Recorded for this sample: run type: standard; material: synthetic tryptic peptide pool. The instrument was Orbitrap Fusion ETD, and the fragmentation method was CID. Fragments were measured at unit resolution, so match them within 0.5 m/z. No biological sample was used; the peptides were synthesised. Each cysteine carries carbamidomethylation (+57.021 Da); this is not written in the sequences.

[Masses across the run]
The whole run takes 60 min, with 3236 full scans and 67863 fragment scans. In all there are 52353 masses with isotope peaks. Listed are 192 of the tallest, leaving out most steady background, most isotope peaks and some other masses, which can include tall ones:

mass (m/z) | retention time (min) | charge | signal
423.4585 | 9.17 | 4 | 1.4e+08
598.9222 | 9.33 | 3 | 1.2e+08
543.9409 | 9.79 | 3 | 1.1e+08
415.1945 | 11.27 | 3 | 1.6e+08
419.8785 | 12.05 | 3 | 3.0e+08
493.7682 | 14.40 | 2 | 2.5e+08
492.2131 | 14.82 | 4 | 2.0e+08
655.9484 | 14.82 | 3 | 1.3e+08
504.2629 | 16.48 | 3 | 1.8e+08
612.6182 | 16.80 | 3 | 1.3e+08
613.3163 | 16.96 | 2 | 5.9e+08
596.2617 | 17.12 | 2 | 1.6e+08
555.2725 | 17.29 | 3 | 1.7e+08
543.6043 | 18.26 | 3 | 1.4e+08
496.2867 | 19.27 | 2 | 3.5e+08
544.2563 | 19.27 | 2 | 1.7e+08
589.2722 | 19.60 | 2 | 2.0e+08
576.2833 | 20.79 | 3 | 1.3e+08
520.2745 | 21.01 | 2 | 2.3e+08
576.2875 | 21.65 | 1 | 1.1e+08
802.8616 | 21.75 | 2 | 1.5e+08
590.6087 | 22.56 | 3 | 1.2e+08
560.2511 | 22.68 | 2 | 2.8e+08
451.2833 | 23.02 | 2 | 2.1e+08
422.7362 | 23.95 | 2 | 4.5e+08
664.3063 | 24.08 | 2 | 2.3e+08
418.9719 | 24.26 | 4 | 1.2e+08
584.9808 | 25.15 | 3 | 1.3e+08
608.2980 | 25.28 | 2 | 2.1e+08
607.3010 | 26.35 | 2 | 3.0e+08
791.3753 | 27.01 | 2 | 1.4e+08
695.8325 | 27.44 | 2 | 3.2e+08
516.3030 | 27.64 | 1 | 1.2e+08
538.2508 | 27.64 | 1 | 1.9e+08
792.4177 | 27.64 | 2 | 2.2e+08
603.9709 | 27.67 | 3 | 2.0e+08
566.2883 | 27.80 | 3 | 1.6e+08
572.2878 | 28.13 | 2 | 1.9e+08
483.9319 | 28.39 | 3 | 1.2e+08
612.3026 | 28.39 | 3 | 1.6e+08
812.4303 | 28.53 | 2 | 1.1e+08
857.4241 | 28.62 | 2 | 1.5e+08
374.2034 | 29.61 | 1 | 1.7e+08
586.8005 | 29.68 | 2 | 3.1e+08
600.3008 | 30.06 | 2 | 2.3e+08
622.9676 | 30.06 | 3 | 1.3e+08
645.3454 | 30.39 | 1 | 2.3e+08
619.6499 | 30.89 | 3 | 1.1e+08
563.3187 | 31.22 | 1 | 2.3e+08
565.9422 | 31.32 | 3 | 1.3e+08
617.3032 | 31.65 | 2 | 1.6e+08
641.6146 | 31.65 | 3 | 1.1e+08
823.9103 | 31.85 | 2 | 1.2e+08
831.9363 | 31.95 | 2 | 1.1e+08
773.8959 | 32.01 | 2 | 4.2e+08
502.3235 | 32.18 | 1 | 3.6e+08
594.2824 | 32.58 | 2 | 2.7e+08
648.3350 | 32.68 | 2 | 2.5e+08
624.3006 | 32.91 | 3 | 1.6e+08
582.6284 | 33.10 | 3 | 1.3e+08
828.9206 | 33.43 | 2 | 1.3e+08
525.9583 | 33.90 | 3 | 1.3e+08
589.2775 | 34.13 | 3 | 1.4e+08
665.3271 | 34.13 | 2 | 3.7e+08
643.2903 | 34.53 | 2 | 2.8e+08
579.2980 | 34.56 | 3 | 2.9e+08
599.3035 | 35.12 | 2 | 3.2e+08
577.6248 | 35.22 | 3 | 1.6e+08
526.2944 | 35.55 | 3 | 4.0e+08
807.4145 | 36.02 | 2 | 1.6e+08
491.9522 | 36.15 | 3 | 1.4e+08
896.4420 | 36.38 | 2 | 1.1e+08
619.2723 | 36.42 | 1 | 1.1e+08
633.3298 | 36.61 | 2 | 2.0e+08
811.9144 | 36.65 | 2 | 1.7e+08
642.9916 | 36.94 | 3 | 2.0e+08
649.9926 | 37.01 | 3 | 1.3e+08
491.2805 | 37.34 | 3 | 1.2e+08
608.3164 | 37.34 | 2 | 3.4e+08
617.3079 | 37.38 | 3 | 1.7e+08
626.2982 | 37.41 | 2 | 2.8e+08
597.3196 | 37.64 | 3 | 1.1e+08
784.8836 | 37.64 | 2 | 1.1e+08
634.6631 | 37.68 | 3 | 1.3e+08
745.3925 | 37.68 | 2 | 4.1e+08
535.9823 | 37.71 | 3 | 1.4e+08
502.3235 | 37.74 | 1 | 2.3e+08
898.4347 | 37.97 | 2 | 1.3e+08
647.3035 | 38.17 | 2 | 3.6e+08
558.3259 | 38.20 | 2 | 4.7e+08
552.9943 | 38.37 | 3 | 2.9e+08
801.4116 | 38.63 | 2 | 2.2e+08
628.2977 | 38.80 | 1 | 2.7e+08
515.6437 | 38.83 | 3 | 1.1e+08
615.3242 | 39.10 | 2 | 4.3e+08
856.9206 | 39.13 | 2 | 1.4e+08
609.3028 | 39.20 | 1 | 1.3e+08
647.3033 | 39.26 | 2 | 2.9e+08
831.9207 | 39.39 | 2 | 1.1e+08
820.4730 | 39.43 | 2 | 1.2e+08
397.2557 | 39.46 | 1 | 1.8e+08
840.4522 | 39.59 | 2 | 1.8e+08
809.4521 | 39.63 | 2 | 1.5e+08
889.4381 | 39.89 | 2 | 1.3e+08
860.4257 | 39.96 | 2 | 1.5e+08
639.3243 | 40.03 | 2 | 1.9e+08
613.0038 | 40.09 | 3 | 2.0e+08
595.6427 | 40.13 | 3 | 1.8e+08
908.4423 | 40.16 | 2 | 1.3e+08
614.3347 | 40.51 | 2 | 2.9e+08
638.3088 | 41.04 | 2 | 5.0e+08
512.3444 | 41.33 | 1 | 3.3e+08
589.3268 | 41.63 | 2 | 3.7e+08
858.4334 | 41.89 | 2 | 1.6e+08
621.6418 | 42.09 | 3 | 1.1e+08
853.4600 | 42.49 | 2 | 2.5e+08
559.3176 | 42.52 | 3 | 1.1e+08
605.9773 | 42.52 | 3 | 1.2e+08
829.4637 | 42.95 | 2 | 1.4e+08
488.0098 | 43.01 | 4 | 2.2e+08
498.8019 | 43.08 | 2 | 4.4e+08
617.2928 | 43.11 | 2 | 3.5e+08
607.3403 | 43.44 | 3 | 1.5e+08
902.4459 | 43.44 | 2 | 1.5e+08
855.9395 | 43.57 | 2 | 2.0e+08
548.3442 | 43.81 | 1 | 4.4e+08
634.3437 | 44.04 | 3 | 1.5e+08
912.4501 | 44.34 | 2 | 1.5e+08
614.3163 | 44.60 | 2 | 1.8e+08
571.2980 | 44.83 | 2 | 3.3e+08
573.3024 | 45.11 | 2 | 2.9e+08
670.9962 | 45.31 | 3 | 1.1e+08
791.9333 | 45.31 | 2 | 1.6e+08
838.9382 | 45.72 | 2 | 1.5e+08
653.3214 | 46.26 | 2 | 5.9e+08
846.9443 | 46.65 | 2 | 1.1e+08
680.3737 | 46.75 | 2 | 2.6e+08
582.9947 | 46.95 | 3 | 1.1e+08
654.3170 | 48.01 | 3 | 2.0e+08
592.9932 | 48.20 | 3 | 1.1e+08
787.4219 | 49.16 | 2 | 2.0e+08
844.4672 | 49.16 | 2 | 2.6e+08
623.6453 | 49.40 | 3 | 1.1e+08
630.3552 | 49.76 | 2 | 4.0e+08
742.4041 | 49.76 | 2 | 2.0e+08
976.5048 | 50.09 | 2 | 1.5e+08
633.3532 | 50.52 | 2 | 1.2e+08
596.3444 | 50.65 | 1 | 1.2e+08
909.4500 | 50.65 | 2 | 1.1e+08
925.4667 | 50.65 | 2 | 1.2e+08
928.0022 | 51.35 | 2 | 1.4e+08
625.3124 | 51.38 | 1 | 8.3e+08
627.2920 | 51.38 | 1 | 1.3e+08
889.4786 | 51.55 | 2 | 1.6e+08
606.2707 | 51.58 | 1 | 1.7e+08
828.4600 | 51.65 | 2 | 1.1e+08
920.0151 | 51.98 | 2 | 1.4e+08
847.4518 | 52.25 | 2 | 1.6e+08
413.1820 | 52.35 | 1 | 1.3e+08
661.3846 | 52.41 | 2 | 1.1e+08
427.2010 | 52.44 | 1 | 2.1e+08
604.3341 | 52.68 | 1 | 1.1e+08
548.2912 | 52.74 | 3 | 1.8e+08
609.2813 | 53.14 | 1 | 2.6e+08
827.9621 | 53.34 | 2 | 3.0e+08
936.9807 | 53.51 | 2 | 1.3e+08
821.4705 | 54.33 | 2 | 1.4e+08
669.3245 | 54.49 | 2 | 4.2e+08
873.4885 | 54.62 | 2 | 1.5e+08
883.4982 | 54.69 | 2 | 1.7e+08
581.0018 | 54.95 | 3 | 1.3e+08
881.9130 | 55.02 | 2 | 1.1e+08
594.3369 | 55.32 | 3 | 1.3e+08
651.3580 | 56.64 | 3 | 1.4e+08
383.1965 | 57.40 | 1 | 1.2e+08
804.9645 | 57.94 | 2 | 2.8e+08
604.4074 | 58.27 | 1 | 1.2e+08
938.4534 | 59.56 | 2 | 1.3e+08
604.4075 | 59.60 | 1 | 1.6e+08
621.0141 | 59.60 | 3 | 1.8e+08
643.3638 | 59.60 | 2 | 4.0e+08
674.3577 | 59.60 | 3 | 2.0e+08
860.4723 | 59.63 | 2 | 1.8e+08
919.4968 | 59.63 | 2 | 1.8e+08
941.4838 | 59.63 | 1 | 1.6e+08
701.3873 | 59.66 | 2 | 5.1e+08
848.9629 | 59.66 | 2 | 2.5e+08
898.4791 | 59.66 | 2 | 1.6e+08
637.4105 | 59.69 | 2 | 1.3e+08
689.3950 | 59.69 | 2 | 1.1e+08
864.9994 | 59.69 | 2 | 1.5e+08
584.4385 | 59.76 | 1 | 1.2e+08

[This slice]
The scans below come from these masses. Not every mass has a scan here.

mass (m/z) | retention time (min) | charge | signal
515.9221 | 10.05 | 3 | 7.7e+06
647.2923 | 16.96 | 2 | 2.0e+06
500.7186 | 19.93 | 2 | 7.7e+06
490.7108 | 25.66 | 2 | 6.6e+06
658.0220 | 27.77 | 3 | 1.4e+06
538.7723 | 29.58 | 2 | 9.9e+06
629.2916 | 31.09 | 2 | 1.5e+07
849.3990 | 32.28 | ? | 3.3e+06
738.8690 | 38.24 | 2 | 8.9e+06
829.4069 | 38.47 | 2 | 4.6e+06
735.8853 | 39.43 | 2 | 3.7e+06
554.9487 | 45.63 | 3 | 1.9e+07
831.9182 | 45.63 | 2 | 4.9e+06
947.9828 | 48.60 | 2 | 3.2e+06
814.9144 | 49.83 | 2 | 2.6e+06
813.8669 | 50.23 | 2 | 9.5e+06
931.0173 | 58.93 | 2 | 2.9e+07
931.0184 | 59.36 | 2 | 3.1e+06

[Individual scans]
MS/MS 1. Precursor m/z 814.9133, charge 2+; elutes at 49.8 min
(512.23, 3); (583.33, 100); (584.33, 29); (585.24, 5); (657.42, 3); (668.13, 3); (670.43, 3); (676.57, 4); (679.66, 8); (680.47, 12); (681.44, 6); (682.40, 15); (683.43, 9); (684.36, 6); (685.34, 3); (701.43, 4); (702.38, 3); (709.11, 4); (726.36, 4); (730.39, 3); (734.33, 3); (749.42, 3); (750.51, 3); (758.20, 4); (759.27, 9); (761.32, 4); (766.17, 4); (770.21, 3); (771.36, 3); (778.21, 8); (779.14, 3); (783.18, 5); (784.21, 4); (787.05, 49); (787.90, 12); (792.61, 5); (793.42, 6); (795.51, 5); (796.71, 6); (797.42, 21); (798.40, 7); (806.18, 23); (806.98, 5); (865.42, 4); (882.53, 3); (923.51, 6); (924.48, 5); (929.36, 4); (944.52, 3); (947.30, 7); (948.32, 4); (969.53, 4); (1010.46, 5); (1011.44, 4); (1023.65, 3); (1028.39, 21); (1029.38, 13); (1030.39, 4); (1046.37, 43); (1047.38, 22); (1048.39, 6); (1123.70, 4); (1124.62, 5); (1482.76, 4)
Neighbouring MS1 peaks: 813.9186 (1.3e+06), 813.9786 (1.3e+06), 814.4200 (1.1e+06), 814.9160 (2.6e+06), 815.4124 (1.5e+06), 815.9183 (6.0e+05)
Peak assignments: 583.33 [y5], 682.40 [y6 +V], 795.51 [y7 +L], 882.53 [y8 +S], 969.53 [y9 +S], 947.30 [b8], 1046.37 [b9 +V], 865.42 [y8-NH3], 929.36 [b8-H2O], 1028.39 [b9-H2O], 584.33 [y5 isotope], 683.43 [y6 isotope], 948.32 [b8 isotope], 1029.38 [b9-H2O isotope], 1047.38 [b9 isotope]
Candidates, best first:
#1 MMYSFSSLVPPTIR: 0.99

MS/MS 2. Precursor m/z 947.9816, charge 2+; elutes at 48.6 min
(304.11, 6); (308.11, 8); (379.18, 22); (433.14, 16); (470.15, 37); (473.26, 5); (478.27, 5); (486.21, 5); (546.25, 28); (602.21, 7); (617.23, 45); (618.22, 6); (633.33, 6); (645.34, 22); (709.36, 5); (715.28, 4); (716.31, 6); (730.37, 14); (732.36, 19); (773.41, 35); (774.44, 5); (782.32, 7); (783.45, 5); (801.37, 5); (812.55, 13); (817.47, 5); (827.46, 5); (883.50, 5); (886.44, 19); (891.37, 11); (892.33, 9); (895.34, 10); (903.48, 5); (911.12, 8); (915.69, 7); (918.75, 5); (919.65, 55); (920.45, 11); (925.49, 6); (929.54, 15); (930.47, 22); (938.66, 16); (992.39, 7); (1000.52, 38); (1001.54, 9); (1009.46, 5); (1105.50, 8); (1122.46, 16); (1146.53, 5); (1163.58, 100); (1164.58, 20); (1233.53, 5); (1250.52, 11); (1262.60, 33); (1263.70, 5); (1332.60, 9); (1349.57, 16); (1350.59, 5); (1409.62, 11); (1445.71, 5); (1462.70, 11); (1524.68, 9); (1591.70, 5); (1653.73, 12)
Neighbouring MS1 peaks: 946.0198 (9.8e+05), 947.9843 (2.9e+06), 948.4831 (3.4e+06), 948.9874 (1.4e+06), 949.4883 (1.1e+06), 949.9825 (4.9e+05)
Peak assignments: 304.11 [y2 +ER], 433.14 [y3 +E], 546.25 [y4 +L], 645.34 [y5 +V], 773.41 [y6 +Q], 886.44 [y7 +L], 1000.52 [y8 +N], 1163.58 [y9 +Y], 1262.60 [y10 +V], 1409.62 [y11 +F], 1524.68 [y12 +D], 1653.73 [y13 +E], 827.46 [y13++], 891.37 [y14++ +Q], 486.21 [b4], 633.33 [b5 +F], 732.36 [b6 +V], 895.34 [b7 +Y], 1009.46 [b8 +N], 1122.46 [b9 +L], 1250.52 [b10 +Q], 1349.57 [b11 +V], 1462.70 [b12 +L], 1591.70 [b13 +E], 1146.53 [y9-NH3], 715.28 [b6-NH3], 992.39 [b8-NH3], 1105.50 [b9-NH3], 1233.53 [b10-NH3], 1332.60 [b11-NH3], 1445.71 [b12-NH3], 774.44 [y6 isotope], 1001.54 [y8 isotope], 1164.58 [y9 isotope], 1263.70 [y10 isotope], 1350.59 [b11 isotope]
Candidates, best first:
#1 LQEDFVYNLQVLEER: 0.99

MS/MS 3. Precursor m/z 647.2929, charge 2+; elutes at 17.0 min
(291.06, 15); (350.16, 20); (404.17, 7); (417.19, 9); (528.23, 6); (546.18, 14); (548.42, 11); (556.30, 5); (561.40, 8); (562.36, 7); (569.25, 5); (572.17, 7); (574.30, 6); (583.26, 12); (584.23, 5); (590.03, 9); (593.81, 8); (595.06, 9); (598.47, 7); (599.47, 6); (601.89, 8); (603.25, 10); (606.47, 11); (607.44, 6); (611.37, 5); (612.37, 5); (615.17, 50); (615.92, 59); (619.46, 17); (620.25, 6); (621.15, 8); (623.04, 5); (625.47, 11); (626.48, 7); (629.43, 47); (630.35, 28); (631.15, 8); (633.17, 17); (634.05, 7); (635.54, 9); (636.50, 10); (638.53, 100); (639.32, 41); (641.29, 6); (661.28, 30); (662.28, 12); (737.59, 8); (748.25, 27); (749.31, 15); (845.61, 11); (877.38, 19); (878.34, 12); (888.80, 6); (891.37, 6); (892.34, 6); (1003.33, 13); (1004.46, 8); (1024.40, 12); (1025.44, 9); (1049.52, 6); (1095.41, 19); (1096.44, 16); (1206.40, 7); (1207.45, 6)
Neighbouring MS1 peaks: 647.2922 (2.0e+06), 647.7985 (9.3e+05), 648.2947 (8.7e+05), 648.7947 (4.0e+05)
Peak assignments: 291.06 [y3 +SGK], 404.17 [y4 +I], 661.28 [y6 +PC], 748.25 [y7 +S], 877.38 [y8 +E], 1024.40 [y9 +M[Oxidation]], 1095.41 [y10 +A], 548.42 [y10++], 417.19 [b4], 546.18 [b5 +E], 633.17 [b6 +S], 1003.33 [b9 +PCI], 528.23 [b5-H2O], 615.17 [b6-H2O], 638.53 [parent-H2O++], 634.05 [b6 isotope], 662.28 [y6 isotope], 749.31 [y7 isotope], 878.34 [y8 isotope], 1004.46 [b9 isotope], 1025.44 [y9 isotope], 1096.44 [y10 isotope]
Candidates, best first:
#1 PTAM[Oxidation]ESPCISGK: 0.99

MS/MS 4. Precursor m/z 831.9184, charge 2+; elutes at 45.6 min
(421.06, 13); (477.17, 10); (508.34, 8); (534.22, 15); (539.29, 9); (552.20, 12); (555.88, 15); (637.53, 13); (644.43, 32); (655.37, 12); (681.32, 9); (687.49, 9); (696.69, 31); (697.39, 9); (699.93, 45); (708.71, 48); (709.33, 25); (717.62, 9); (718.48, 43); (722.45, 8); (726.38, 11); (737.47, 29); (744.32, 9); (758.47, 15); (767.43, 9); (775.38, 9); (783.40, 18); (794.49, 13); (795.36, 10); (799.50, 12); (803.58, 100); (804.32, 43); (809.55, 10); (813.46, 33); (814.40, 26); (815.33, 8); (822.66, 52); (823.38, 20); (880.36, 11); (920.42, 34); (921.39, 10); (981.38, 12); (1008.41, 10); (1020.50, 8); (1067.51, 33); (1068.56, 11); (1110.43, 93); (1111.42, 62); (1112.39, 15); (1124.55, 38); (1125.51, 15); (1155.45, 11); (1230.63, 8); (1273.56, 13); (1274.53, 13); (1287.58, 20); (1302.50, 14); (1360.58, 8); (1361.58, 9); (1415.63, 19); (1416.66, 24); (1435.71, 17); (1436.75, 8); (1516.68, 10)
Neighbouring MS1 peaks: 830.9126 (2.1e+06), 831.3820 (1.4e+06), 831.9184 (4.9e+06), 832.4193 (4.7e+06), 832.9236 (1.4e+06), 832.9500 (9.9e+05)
Peak assignments: 508.34 [y4], 655.37 [y5 +F], 783.40 [y6 +Q], 920.42 [y7 +H], 1067.51 [y8 +F], 534.22 [y8++], 1230.63 [y9 +Y], 1287.58 [y10 +G], 644.43 [y10++], 1416.66 [y11 +E], 708.71 [y11++], 758.47 [y12++ +V], 880.36 [b7], 1008.41 [b8 +Q], 1155.45 [b9 +F], 1302.50 [b10 +F], 1415.63 [b11 +L], 1516.68 [b12 +T], 822.66 [parent-H2O++], 921.39 [y7 isotope], 1068.56 [y8 isotope]
Candidates, best first:
#1 FVEGYFHQFFLTK: 0.99

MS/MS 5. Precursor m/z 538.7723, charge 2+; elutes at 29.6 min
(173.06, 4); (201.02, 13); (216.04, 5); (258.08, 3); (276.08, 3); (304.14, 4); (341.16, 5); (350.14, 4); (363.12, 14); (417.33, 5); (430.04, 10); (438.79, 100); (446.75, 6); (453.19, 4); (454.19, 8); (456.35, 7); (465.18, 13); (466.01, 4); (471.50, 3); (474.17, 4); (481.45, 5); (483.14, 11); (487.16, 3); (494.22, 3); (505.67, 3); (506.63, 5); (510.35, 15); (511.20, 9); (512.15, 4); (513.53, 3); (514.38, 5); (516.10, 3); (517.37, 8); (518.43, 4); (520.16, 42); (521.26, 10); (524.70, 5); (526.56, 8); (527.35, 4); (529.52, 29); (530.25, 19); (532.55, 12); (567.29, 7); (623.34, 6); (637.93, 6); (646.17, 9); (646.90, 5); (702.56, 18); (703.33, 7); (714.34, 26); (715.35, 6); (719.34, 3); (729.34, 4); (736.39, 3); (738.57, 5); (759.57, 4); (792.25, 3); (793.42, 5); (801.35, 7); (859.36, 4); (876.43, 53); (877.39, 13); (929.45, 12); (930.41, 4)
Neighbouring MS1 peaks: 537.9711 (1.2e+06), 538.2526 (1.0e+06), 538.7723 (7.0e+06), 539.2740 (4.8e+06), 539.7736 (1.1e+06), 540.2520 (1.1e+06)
Peak assignments: 276.08 [y2 +QE], 363.12 [y3 +S], 510.35 [y4 +F], 623.34 [y5 +L], 876.43 [y7 +PR], 438.79 [y7++], 201.02 [b2 +AE], 454.19 [b4 +PR], 567.29 [b5 +L], 714.34 [b6 +F], 801.35 [b7 +S], 929.45 [b8 +Q], 465.18 [b8++], 258.08 [y2-H2O], 859.36 [y7-NH3], 173.06 [a2], 529.52 [parent-H2O++], 715.35 [b6 isotope], 877.39 [y7 isotope], 930.41 [b8 isotope]
Candidates, best first:
#1 AEPRLFSQE: 0.99

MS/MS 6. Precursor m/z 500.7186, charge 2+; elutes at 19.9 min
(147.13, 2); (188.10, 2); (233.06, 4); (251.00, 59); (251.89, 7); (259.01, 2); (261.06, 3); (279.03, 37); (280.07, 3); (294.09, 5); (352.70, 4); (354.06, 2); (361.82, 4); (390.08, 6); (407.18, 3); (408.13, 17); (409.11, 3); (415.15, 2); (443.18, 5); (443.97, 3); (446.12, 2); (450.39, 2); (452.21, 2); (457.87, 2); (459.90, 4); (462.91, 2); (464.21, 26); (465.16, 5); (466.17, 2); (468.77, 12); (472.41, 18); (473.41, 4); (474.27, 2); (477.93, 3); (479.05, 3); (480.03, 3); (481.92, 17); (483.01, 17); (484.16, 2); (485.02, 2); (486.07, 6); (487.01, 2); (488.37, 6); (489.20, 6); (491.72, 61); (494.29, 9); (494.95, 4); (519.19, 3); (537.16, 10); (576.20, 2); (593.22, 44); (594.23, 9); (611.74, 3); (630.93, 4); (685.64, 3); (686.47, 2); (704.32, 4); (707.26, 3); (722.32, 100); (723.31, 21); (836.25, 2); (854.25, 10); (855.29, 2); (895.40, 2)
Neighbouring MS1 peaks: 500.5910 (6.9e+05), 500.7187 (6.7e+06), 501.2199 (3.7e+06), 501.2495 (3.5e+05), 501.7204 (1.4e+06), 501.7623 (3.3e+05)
Peak assignments: 147.13 [y1 +K], 294.09 [y2 +M[Oxidation]], 407.18 [y3 +L], 464.21 [y4 +G], 593.22 [y5 +E], 722.32 [y6 +E], 443.18 [y7++ +Y], 279.03 [b2 +DY], 408.13 [b3 +E], 537.16 [b4 +E], 707.26 [b6 +GL], 854.25 [b7 +M[Oxidation]], 704.32 [y6-H2O], 261.06 [b2-H2O], 519.19 [b4-H2O], 836.25 [b7-H2O], 251.00 [a2], 491.72 [parent-H2O++], 409.11 [b3 isotope], 465.16 [y4 isotope], 723.31 [y6 isotope], 855.29 [b7 isotope]
Candidates, best first:
#1 DYEEGLM[Oxidation]K: 0.99

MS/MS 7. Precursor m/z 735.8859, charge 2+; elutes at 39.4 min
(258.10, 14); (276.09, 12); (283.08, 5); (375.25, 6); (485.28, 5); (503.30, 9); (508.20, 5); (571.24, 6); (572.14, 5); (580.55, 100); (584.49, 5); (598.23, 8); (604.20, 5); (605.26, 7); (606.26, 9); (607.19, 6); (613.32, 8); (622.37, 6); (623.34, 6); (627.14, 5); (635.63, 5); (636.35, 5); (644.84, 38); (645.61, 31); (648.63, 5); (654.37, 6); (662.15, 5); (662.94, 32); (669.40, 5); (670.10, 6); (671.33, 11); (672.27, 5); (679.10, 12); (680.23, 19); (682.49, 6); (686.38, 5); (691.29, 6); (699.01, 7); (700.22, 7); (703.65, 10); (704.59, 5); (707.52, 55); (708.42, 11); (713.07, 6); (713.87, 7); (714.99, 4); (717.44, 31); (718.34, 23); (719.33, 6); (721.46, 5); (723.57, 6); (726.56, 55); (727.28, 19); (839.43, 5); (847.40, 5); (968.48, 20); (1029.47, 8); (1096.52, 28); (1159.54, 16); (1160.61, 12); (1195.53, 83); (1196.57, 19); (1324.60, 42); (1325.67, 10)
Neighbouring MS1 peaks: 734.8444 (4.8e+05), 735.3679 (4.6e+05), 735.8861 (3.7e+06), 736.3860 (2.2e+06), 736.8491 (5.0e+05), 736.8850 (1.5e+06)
Peak assignments: 276.09 [y2 +EQ], 375.25 [y3 +V], 503.30 [y4 +Q], 1029.47 [y8], 839.43 [b8], 968.48 [b9 +E], 1096.52 [b10 +Q], 1195.53 [b11 +V], 1324.60 [b12 +E], 662.94 [b12++], 258.10 [y2-H2O], 485.28 [y4-H2O], 571.24 [b6-H2O], 726.56 [parent-H2O++], 1196.57 [b11 isotope], 1325.67 [b12 isotope]
Candidates, best first:
#1 ISAAVFHLEQVEQ: 0.99

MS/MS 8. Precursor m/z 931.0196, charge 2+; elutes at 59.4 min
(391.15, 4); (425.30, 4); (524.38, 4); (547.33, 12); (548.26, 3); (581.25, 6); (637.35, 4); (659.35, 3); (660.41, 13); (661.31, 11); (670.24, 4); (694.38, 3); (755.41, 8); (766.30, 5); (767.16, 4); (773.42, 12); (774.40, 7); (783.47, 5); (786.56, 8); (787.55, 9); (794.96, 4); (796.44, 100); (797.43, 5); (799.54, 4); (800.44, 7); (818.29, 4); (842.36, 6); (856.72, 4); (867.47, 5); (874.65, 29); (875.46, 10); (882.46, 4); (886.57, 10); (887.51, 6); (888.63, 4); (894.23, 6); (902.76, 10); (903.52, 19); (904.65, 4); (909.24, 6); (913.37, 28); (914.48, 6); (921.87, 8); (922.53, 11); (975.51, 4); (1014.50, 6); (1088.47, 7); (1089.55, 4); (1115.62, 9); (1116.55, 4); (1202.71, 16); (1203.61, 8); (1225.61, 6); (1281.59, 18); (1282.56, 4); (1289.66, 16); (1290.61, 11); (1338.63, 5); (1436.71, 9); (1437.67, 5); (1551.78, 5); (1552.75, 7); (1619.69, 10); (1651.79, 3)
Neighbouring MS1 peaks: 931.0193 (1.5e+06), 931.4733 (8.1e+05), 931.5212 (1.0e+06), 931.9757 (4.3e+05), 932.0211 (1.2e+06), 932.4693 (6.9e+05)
Peak assignments: 547.33 [y4], 660.41 [y5 +L], 773.42 [y6 +L], 886.57 [y7 +I], 1014.50 [y8 +Q], 1115.62 [y9 +T], 1202.71 [y10 +S], 1289.66 [y11 +S], 1436.71 [y12 +F], 1551.78 [y13 +D], 874.65 [y15++ +PV], 425.30 [b4], 659.35 [b6 +FS], 975.51 [b9 +STQ], 1088.47 [b10 +I], 755.41 [y6-H2O], 921.87 [parent-H2O++], 548.26 [y4 isotope], 774.40 [y6 isotope], 887.51 [y7 isotope], 1089.55 [b10 isotope], 1116.55 [y9 isotope], 1203.61 [y10 isotope], 1290.61 [y11 isotope], 1437.67 [y12 isotope]
Candidates, best first:
#1 IPVDFSSTQILLCLVR: 0.99

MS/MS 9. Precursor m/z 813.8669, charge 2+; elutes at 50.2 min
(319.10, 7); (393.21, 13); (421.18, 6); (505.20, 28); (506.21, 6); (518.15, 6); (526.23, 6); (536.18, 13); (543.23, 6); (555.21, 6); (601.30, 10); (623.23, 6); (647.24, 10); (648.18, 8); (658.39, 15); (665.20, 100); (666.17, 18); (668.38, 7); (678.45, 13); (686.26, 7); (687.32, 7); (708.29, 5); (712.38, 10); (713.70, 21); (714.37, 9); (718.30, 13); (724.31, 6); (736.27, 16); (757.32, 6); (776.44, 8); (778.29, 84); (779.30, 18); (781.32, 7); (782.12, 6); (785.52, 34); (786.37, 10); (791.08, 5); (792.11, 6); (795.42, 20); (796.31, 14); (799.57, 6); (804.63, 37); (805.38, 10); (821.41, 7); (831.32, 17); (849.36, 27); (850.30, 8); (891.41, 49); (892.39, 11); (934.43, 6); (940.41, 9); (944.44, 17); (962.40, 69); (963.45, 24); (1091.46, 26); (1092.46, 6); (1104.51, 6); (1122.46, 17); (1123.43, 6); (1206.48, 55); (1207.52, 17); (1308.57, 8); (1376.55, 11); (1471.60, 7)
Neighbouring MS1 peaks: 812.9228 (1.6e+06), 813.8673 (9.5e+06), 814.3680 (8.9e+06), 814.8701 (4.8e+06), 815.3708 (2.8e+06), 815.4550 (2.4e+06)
Peak assignments: 319.10 [y2 +YH], 505.20 [y3 +W], 778.29 [y5 +LC], 891.41 [y6 +L], 962.40 [y7 +A], 1091.46 [y8 +E], 1206.48 [y9 +D], 1376.55 [y11 +GI], 421.18 [b4], 536.18 [b5 +D], 736.27 [b7 +EA], 849.36 [b8 +L], 1122.46 [b10 +LC], 1308.57 [b11 +W], 1471.60 [b12 +Y], 518.15 [b5-H2O], 718.30 [b7-H2O], 831.32 [b8-H2O], 944.44 [b9-H2O], 1104.51 [b10-H2O], 393.21 [a4], 708.29 [a7], 821.41 [a8], 934.43 [a9], 647.24 [b6-H2O or y4-H2O], 665.20 [y4 or b6], 804.63 [parent-H2O++], 506.21 [y3 isotope], 779.30 [y5 isotope], 850.30 [b8 isotope], 892.39 [y6 isotope], 963.45 [y7 isotope], 1092.46 [y8 isotope], 1123.43 [b10 isotope], 1207.52 [y9 isotope]
Candidates, best first:
#1 YSGIDEALLCWYH: 0.99

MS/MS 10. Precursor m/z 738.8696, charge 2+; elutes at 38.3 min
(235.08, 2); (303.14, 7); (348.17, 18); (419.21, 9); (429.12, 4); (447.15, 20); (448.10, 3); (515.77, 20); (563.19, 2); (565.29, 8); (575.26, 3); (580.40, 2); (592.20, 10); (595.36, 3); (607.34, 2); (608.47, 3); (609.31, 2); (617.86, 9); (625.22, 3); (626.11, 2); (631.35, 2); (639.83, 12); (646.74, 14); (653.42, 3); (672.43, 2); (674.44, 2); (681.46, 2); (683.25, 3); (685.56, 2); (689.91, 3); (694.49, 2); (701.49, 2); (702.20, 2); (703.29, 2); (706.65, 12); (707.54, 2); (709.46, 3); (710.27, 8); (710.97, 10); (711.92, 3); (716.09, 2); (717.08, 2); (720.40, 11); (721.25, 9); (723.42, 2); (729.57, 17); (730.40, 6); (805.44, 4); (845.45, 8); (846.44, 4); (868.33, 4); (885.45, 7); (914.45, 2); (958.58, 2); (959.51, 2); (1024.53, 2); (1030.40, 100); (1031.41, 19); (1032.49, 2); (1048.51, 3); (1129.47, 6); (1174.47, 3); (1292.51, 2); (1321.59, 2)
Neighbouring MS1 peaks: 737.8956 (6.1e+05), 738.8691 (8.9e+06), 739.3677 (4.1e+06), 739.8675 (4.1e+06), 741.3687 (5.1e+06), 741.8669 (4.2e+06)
Peak assignments: 592.20 [y4], 805.44 [y6 +NV], 1030.40 [y8 +PQ], 515.77 [y8++], 1129.47 [y9 +V], 565.29 [y9++], 646.74 [y10++ +Y], 703.29 [y11++ +I], 348.17 [b3 +AIY], 447.15 [b4 +V], 885.45 [b8], 1048.51 [b9 +Y], 1321.59 [b11 +CI], 868.33 [b8-NH3], 419.21 [a4], 729.57 [parent-H2O++], 448.10 [b4 isotope]
Candidates, best first:
#1 AIYVPQNVYCIH: 0.99

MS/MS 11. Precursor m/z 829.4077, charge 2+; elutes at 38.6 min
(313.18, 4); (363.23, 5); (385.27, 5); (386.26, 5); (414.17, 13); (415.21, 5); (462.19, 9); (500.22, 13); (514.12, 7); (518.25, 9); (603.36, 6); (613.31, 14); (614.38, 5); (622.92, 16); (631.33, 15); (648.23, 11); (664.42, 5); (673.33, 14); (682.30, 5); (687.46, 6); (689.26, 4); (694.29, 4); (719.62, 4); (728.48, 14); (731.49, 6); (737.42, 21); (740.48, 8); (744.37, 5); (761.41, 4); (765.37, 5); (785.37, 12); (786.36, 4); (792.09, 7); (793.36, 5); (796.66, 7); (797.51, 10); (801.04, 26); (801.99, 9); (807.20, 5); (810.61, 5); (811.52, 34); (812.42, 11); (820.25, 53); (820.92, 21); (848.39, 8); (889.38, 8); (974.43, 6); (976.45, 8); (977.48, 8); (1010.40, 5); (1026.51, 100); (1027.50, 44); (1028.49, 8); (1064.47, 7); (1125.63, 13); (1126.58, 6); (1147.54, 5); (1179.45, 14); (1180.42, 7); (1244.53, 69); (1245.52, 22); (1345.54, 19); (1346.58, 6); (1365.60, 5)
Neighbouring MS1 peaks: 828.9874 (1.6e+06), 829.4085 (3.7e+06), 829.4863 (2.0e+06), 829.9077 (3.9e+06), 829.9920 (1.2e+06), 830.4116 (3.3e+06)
Peak assignments: 689.26 [y5], 889.38 [y7 +SL], 976.45 [y8 +S], 1147.54 [y10 +GN], 1244.53 [y11 +P], 622.92 [y11++], 1345.54 [y12 +T], 673.33 [y12++], 737.42 [y13++ +Q], 313.18 [b3 +AIQ], 414.17 [b4 +T], 682.30 [b7 +PGN], 740.48 [b14++], 728.48 [y13-H2O++], 820.25 [parent-H2O++], 415.21 [b4 isotope], 1245.52 [y11 isotope], 1346.58 [y12 isotope]
Candidates, best first:
#1 AIQTPGNSSLM[Oxidation]LHLC: 0.99

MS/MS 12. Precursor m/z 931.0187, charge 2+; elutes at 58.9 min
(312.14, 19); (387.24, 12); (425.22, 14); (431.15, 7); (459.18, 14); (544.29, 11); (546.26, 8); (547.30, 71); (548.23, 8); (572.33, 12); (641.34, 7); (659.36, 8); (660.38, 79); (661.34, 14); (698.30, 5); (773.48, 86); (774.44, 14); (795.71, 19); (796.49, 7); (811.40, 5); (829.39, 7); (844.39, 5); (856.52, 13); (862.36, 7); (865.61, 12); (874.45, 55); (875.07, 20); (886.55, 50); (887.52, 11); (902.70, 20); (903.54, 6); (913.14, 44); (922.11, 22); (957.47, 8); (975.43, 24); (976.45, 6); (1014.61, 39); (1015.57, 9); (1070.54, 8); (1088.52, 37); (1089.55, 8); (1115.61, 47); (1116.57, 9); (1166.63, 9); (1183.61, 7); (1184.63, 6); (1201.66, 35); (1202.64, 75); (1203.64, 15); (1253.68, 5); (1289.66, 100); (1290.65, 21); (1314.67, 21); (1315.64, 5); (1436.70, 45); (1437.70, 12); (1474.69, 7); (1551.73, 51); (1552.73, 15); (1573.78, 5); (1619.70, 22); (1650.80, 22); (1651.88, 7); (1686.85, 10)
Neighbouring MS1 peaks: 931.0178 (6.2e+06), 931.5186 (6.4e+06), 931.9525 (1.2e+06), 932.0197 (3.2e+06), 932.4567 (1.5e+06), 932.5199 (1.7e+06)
Same precursor as scan 8. The peaks in common include that scan's y7, y8, y9, y10, y11, y12, y13 and y15++.
Peak assignments: 387.24 [y3 +LVR], 547.30 [y4 +C], 660.38 [y5 +L], 773.48 [y6 +L], 886.55 [y7 +I], 1014.61 [y8 +Q], 1115.61 [y9 +T], 1202.64 [y10 +S], 1289.66 [y11 +S], 1436.70 [y12 +F], 1551.73 [y13 +D], 1650.80 [y14 +V], 874.45 [y15++ +P], 425.22 [b4], 572.33 [b5 +F], 659.36 [b6 +S], 975.43 [b9 +STQ], 1088.52 [b10 +I], 1201.66 [b11 +L], 1314.67 [b12 +L], 1474.69 [b13 +C], 1686.85 [b15 +LV], 865.61 [y15-H2O++], 641.34 [b6-H2O], 829.39 [b8-H2O], 957.47 [b9-H2O], 1070.54 [b10-H2O], 1183.61 [b11-H2O], 544.29 [a5], 922.11 [parent-H2O++], 548.23 [y4 isotope], 661.34 [y5 isotope], 774.44 [y6 isotope], 887.52 [y7 isotope], 976.45 [b9 isotope], 1015.57 [y8 isotope], 1089.55 [b10 isotope], 1116.57 [y9 isotope], 1203.64 [y10 isotope], 1290.65 [y11 isotope], 1315.64 [b12 isotope], 1437.70 [y12 isotope], 1552.73 [y13 isotope], 1651.88 [y14 isotope]
Candidates, best first:
#1 IPVDFSSTQILLCLVR: 0.99

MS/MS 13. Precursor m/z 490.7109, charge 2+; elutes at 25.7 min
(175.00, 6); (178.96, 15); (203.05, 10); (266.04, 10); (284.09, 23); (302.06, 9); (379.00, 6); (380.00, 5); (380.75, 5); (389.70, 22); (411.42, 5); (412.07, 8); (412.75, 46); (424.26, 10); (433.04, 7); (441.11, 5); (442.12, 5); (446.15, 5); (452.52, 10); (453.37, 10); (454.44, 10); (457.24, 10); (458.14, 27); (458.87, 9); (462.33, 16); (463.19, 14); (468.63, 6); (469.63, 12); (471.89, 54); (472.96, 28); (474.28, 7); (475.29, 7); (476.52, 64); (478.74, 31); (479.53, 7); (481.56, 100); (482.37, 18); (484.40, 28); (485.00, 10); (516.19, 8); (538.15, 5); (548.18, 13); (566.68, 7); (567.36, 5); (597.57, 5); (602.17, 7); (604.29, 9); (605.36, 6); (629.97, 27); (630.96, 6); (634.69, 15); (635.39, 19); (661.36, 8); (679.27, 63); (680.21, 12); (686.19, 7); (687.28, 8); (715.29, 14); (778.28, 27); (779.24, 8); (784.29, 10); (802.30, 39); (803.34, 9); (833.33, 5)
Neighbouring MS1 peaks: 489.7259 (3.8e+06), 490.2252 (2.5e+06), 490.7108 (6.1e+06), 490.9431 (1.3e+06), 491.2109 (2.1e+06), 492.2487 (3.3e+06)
Peak assignments: 178.96 [y1 +C], 266.04 [y2 +S], 379.00 [y3 +L], 516.19 [y4 +H], 679.27 [y5 +Y], 778.28 [y6 +V], 389.70 [y6++], 203.05 [b2 +DS], 302.06 [b3 +V], 602.17 [b5 +YH], 715.29 [b6 +L], 802.30 [b7 +S], 284.09 [b3-H2O], 784.29 [b7-H2O], 175.00 [a2], 687.28 [a6], 481.56 [parent-H2O++], 680.21 [y5 isotope], 779.24 [y6 isotope], 803.34 [b7 isotope]
Candidates, best first:
#1 DSVYHLSC: 0.99

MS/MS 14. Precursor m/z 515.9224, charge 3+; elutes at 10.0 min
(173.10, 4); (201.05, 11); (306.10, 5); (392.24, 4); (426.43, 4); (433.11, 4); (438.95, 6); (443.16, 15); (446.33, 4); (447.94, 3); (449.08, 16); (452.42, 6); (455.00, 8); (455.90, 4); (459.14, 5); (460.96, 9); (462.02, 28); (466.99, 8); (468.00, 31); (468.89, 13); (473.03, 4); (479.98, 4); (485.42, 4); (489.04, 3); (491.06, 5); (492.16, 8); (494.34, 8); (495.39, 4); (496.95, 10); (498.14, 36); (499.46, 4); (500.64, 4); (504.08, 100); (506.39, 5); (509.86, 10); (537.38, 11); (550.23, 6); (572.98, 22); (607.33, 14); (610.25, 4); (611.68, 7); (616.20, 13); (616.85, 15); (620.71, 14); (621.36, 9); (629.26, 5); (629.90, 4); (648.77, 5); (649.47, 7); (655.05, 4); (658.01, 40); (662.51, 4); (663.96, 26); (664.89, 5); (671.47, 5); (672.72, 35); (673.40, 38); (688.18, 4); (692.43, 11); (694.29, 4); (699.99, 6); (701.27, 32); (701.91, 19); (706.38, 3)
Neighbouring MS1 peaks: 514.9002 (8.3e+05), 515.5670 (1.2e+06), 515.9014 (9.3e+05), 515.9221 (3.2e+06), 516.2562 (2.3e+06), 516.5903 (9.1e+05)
Peak assignments: 306.10 [y3 +TGE], 443.16 [y4 +H], 537.38 [y9++], 572.98 [y10++ +A], 658.01 [y12++ +GL], 701.27 [y13++ +S], 468.00 [y13+++], 496.95 [y14+++ +S], 610.25 [b7], 692.43 [y13-H2O++]
Candidates, best first:
#1 GSSGLAHHRLSHTGE: 0.99

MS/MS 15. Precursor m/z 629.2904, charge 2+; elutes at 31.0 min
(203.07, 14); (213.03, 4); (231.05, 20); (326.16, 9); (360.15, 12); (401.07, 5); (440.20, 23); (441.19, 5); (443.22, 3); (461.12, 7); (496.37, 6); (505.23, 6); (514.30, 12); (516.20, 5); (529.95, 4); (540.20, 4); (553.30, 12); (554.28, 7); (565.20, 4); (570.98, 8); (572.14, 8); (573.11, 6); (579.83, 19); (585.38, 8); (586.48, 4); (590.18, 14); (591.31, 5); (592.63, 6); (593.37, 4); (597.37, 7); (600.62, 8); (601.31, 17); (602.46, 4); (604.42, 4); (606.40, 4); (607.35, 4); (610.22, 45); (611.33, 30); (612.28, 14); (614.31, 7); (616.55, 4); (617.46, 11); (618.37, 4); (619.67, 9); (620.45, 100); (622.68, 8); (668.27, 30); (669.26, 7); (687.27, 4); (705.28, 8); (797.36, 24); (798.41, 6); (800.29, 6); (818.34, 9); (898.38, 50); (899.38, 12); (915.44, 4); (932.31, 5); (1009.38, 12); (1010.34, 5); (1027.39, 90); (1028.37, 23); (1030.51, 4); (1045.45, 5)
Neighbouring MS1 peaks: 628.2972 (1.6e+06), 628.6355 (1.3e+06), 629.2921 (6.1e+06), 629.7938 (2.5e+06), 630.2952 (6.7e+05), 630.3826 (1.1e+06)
Peak assignments: 326.16 [y3 +LGH], 440.20 [y4 +N], 553.30 [y5 +L], 668.27 [y6 +D], 797.36 [y7 +E], 898.38 [y8 +T], 1027.39 [y9 +E], 514.30 [y9++], 579.83 [y10++ +M], 231.05 [b2 +VM], 360.15 [b3 +E], 461.12 [b4 +T], 590.18 [b5 +E], 705.28 [b6 +D], 818.34 [b7 +L], 932.31 [b8 +N], 1045.45 [b9 +L], 1009.38 [y9-H2O], 443.22 [b4-H2O], 572.14 [b5-H2O], 687.27 [b6-H2O], 800.29 [b7-H2O], 915.44 [b8-NH3], 203.07 [a2], 620.45 [parent-H2O++], 441.19 [y4 isotope], 591.31 [b5 isotope], 669.26 [y6 isotope], 798.41 [y7 isotope], 899.38 [y8 isotope], 1028.37 [y9 isotope]
Candidates, best first:
#1 VMETEDLNLGH: 0.99

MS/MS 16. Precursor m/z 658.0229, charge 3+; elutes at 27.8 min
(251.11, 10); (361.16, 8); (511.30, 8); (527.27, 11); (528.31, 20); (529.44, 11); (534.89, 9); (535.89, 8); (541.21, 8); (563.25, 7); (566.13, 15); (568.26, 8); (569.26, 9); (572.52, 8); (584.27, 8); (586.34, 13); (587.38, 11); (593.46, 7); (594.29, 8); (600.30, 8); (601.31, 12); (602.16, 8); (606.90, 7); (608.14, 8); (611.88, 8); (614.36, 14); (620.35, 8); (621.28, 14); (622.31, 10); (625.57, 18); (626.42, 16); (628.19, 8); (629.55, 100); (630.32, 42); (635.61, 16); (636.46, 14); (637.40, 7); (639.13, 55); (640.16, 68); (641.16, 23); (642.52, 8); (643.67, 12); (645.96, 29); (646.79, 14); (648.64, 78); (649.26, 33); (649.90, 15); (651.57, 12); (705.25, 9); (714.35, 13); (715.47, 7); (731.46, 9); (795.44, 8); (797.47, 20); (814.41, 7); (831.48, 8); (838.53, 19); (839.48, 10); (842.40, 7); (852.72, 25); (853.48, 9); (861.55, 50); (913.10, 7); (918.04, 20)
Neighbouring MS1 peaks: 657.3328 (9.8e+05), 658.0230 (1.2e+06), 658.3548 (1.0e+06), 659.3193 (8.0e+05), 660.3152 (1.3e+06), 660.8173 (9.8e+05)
Peak assignments: 528.31 [y4], 714.35 [y5 +W], 842.40 [y6 +Q], 584.27 [y9++ +TSH], 648.64 [y10++ +E], 705.25 [y11++ +L], 797.47 [y13++ +AL], 861.55 [y14++ +Q], 918.04 [y15++ +L], 251.11 [b2 +HL], 563.25 [b5 +QAL], 566.13 [b10++], 629.55 [b11++ +Q], 511.30 [y4-NH3], 361.16 [b3-H2O], 715.47 [y5 isotope]
Candidates, best first:
#1 HLQALLETSHQWPKQR: 0.99

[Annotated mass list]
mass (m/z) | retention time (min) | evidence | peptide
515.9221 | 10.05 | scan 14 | GSSGLAHHRLSHTGE
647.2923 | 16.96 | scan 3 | PTAM[Oxidation]ESPCISGK
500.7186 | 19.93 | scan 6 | DYEEGLM[Oxidation]K
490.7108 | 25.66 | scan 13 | DSVYHLSC
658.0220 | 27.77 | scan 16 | HLQALLETSHQWPKQR
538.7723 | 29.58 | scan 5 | AEPRLFSQE
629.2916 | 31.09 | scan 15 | VMETEDLNLGH
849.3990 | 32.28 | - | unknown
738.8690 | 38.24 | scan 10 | AIYVPQNVYCIH
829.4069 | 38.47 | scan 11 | AIQTPGNSSLM[Oxidation]LHLC
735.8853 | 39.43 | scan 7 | ISAAVFHLEQVEQ
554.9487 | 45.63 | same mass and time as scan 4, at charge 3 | FVEGYFHQFFLTK
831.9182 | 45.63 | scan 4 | FVEGYFHQFFLTK
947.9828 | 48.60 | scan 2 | LQEDFVYNLQVLEER
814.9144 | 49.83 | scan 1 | MMYSFSSLVPPTIR
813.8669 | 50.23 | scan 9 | YSGIDEALLCWYH
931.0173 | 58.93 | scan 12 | IPVDFSSTQILLCLVR
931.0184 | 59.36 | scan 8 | IPVDFSSTQILLCLVR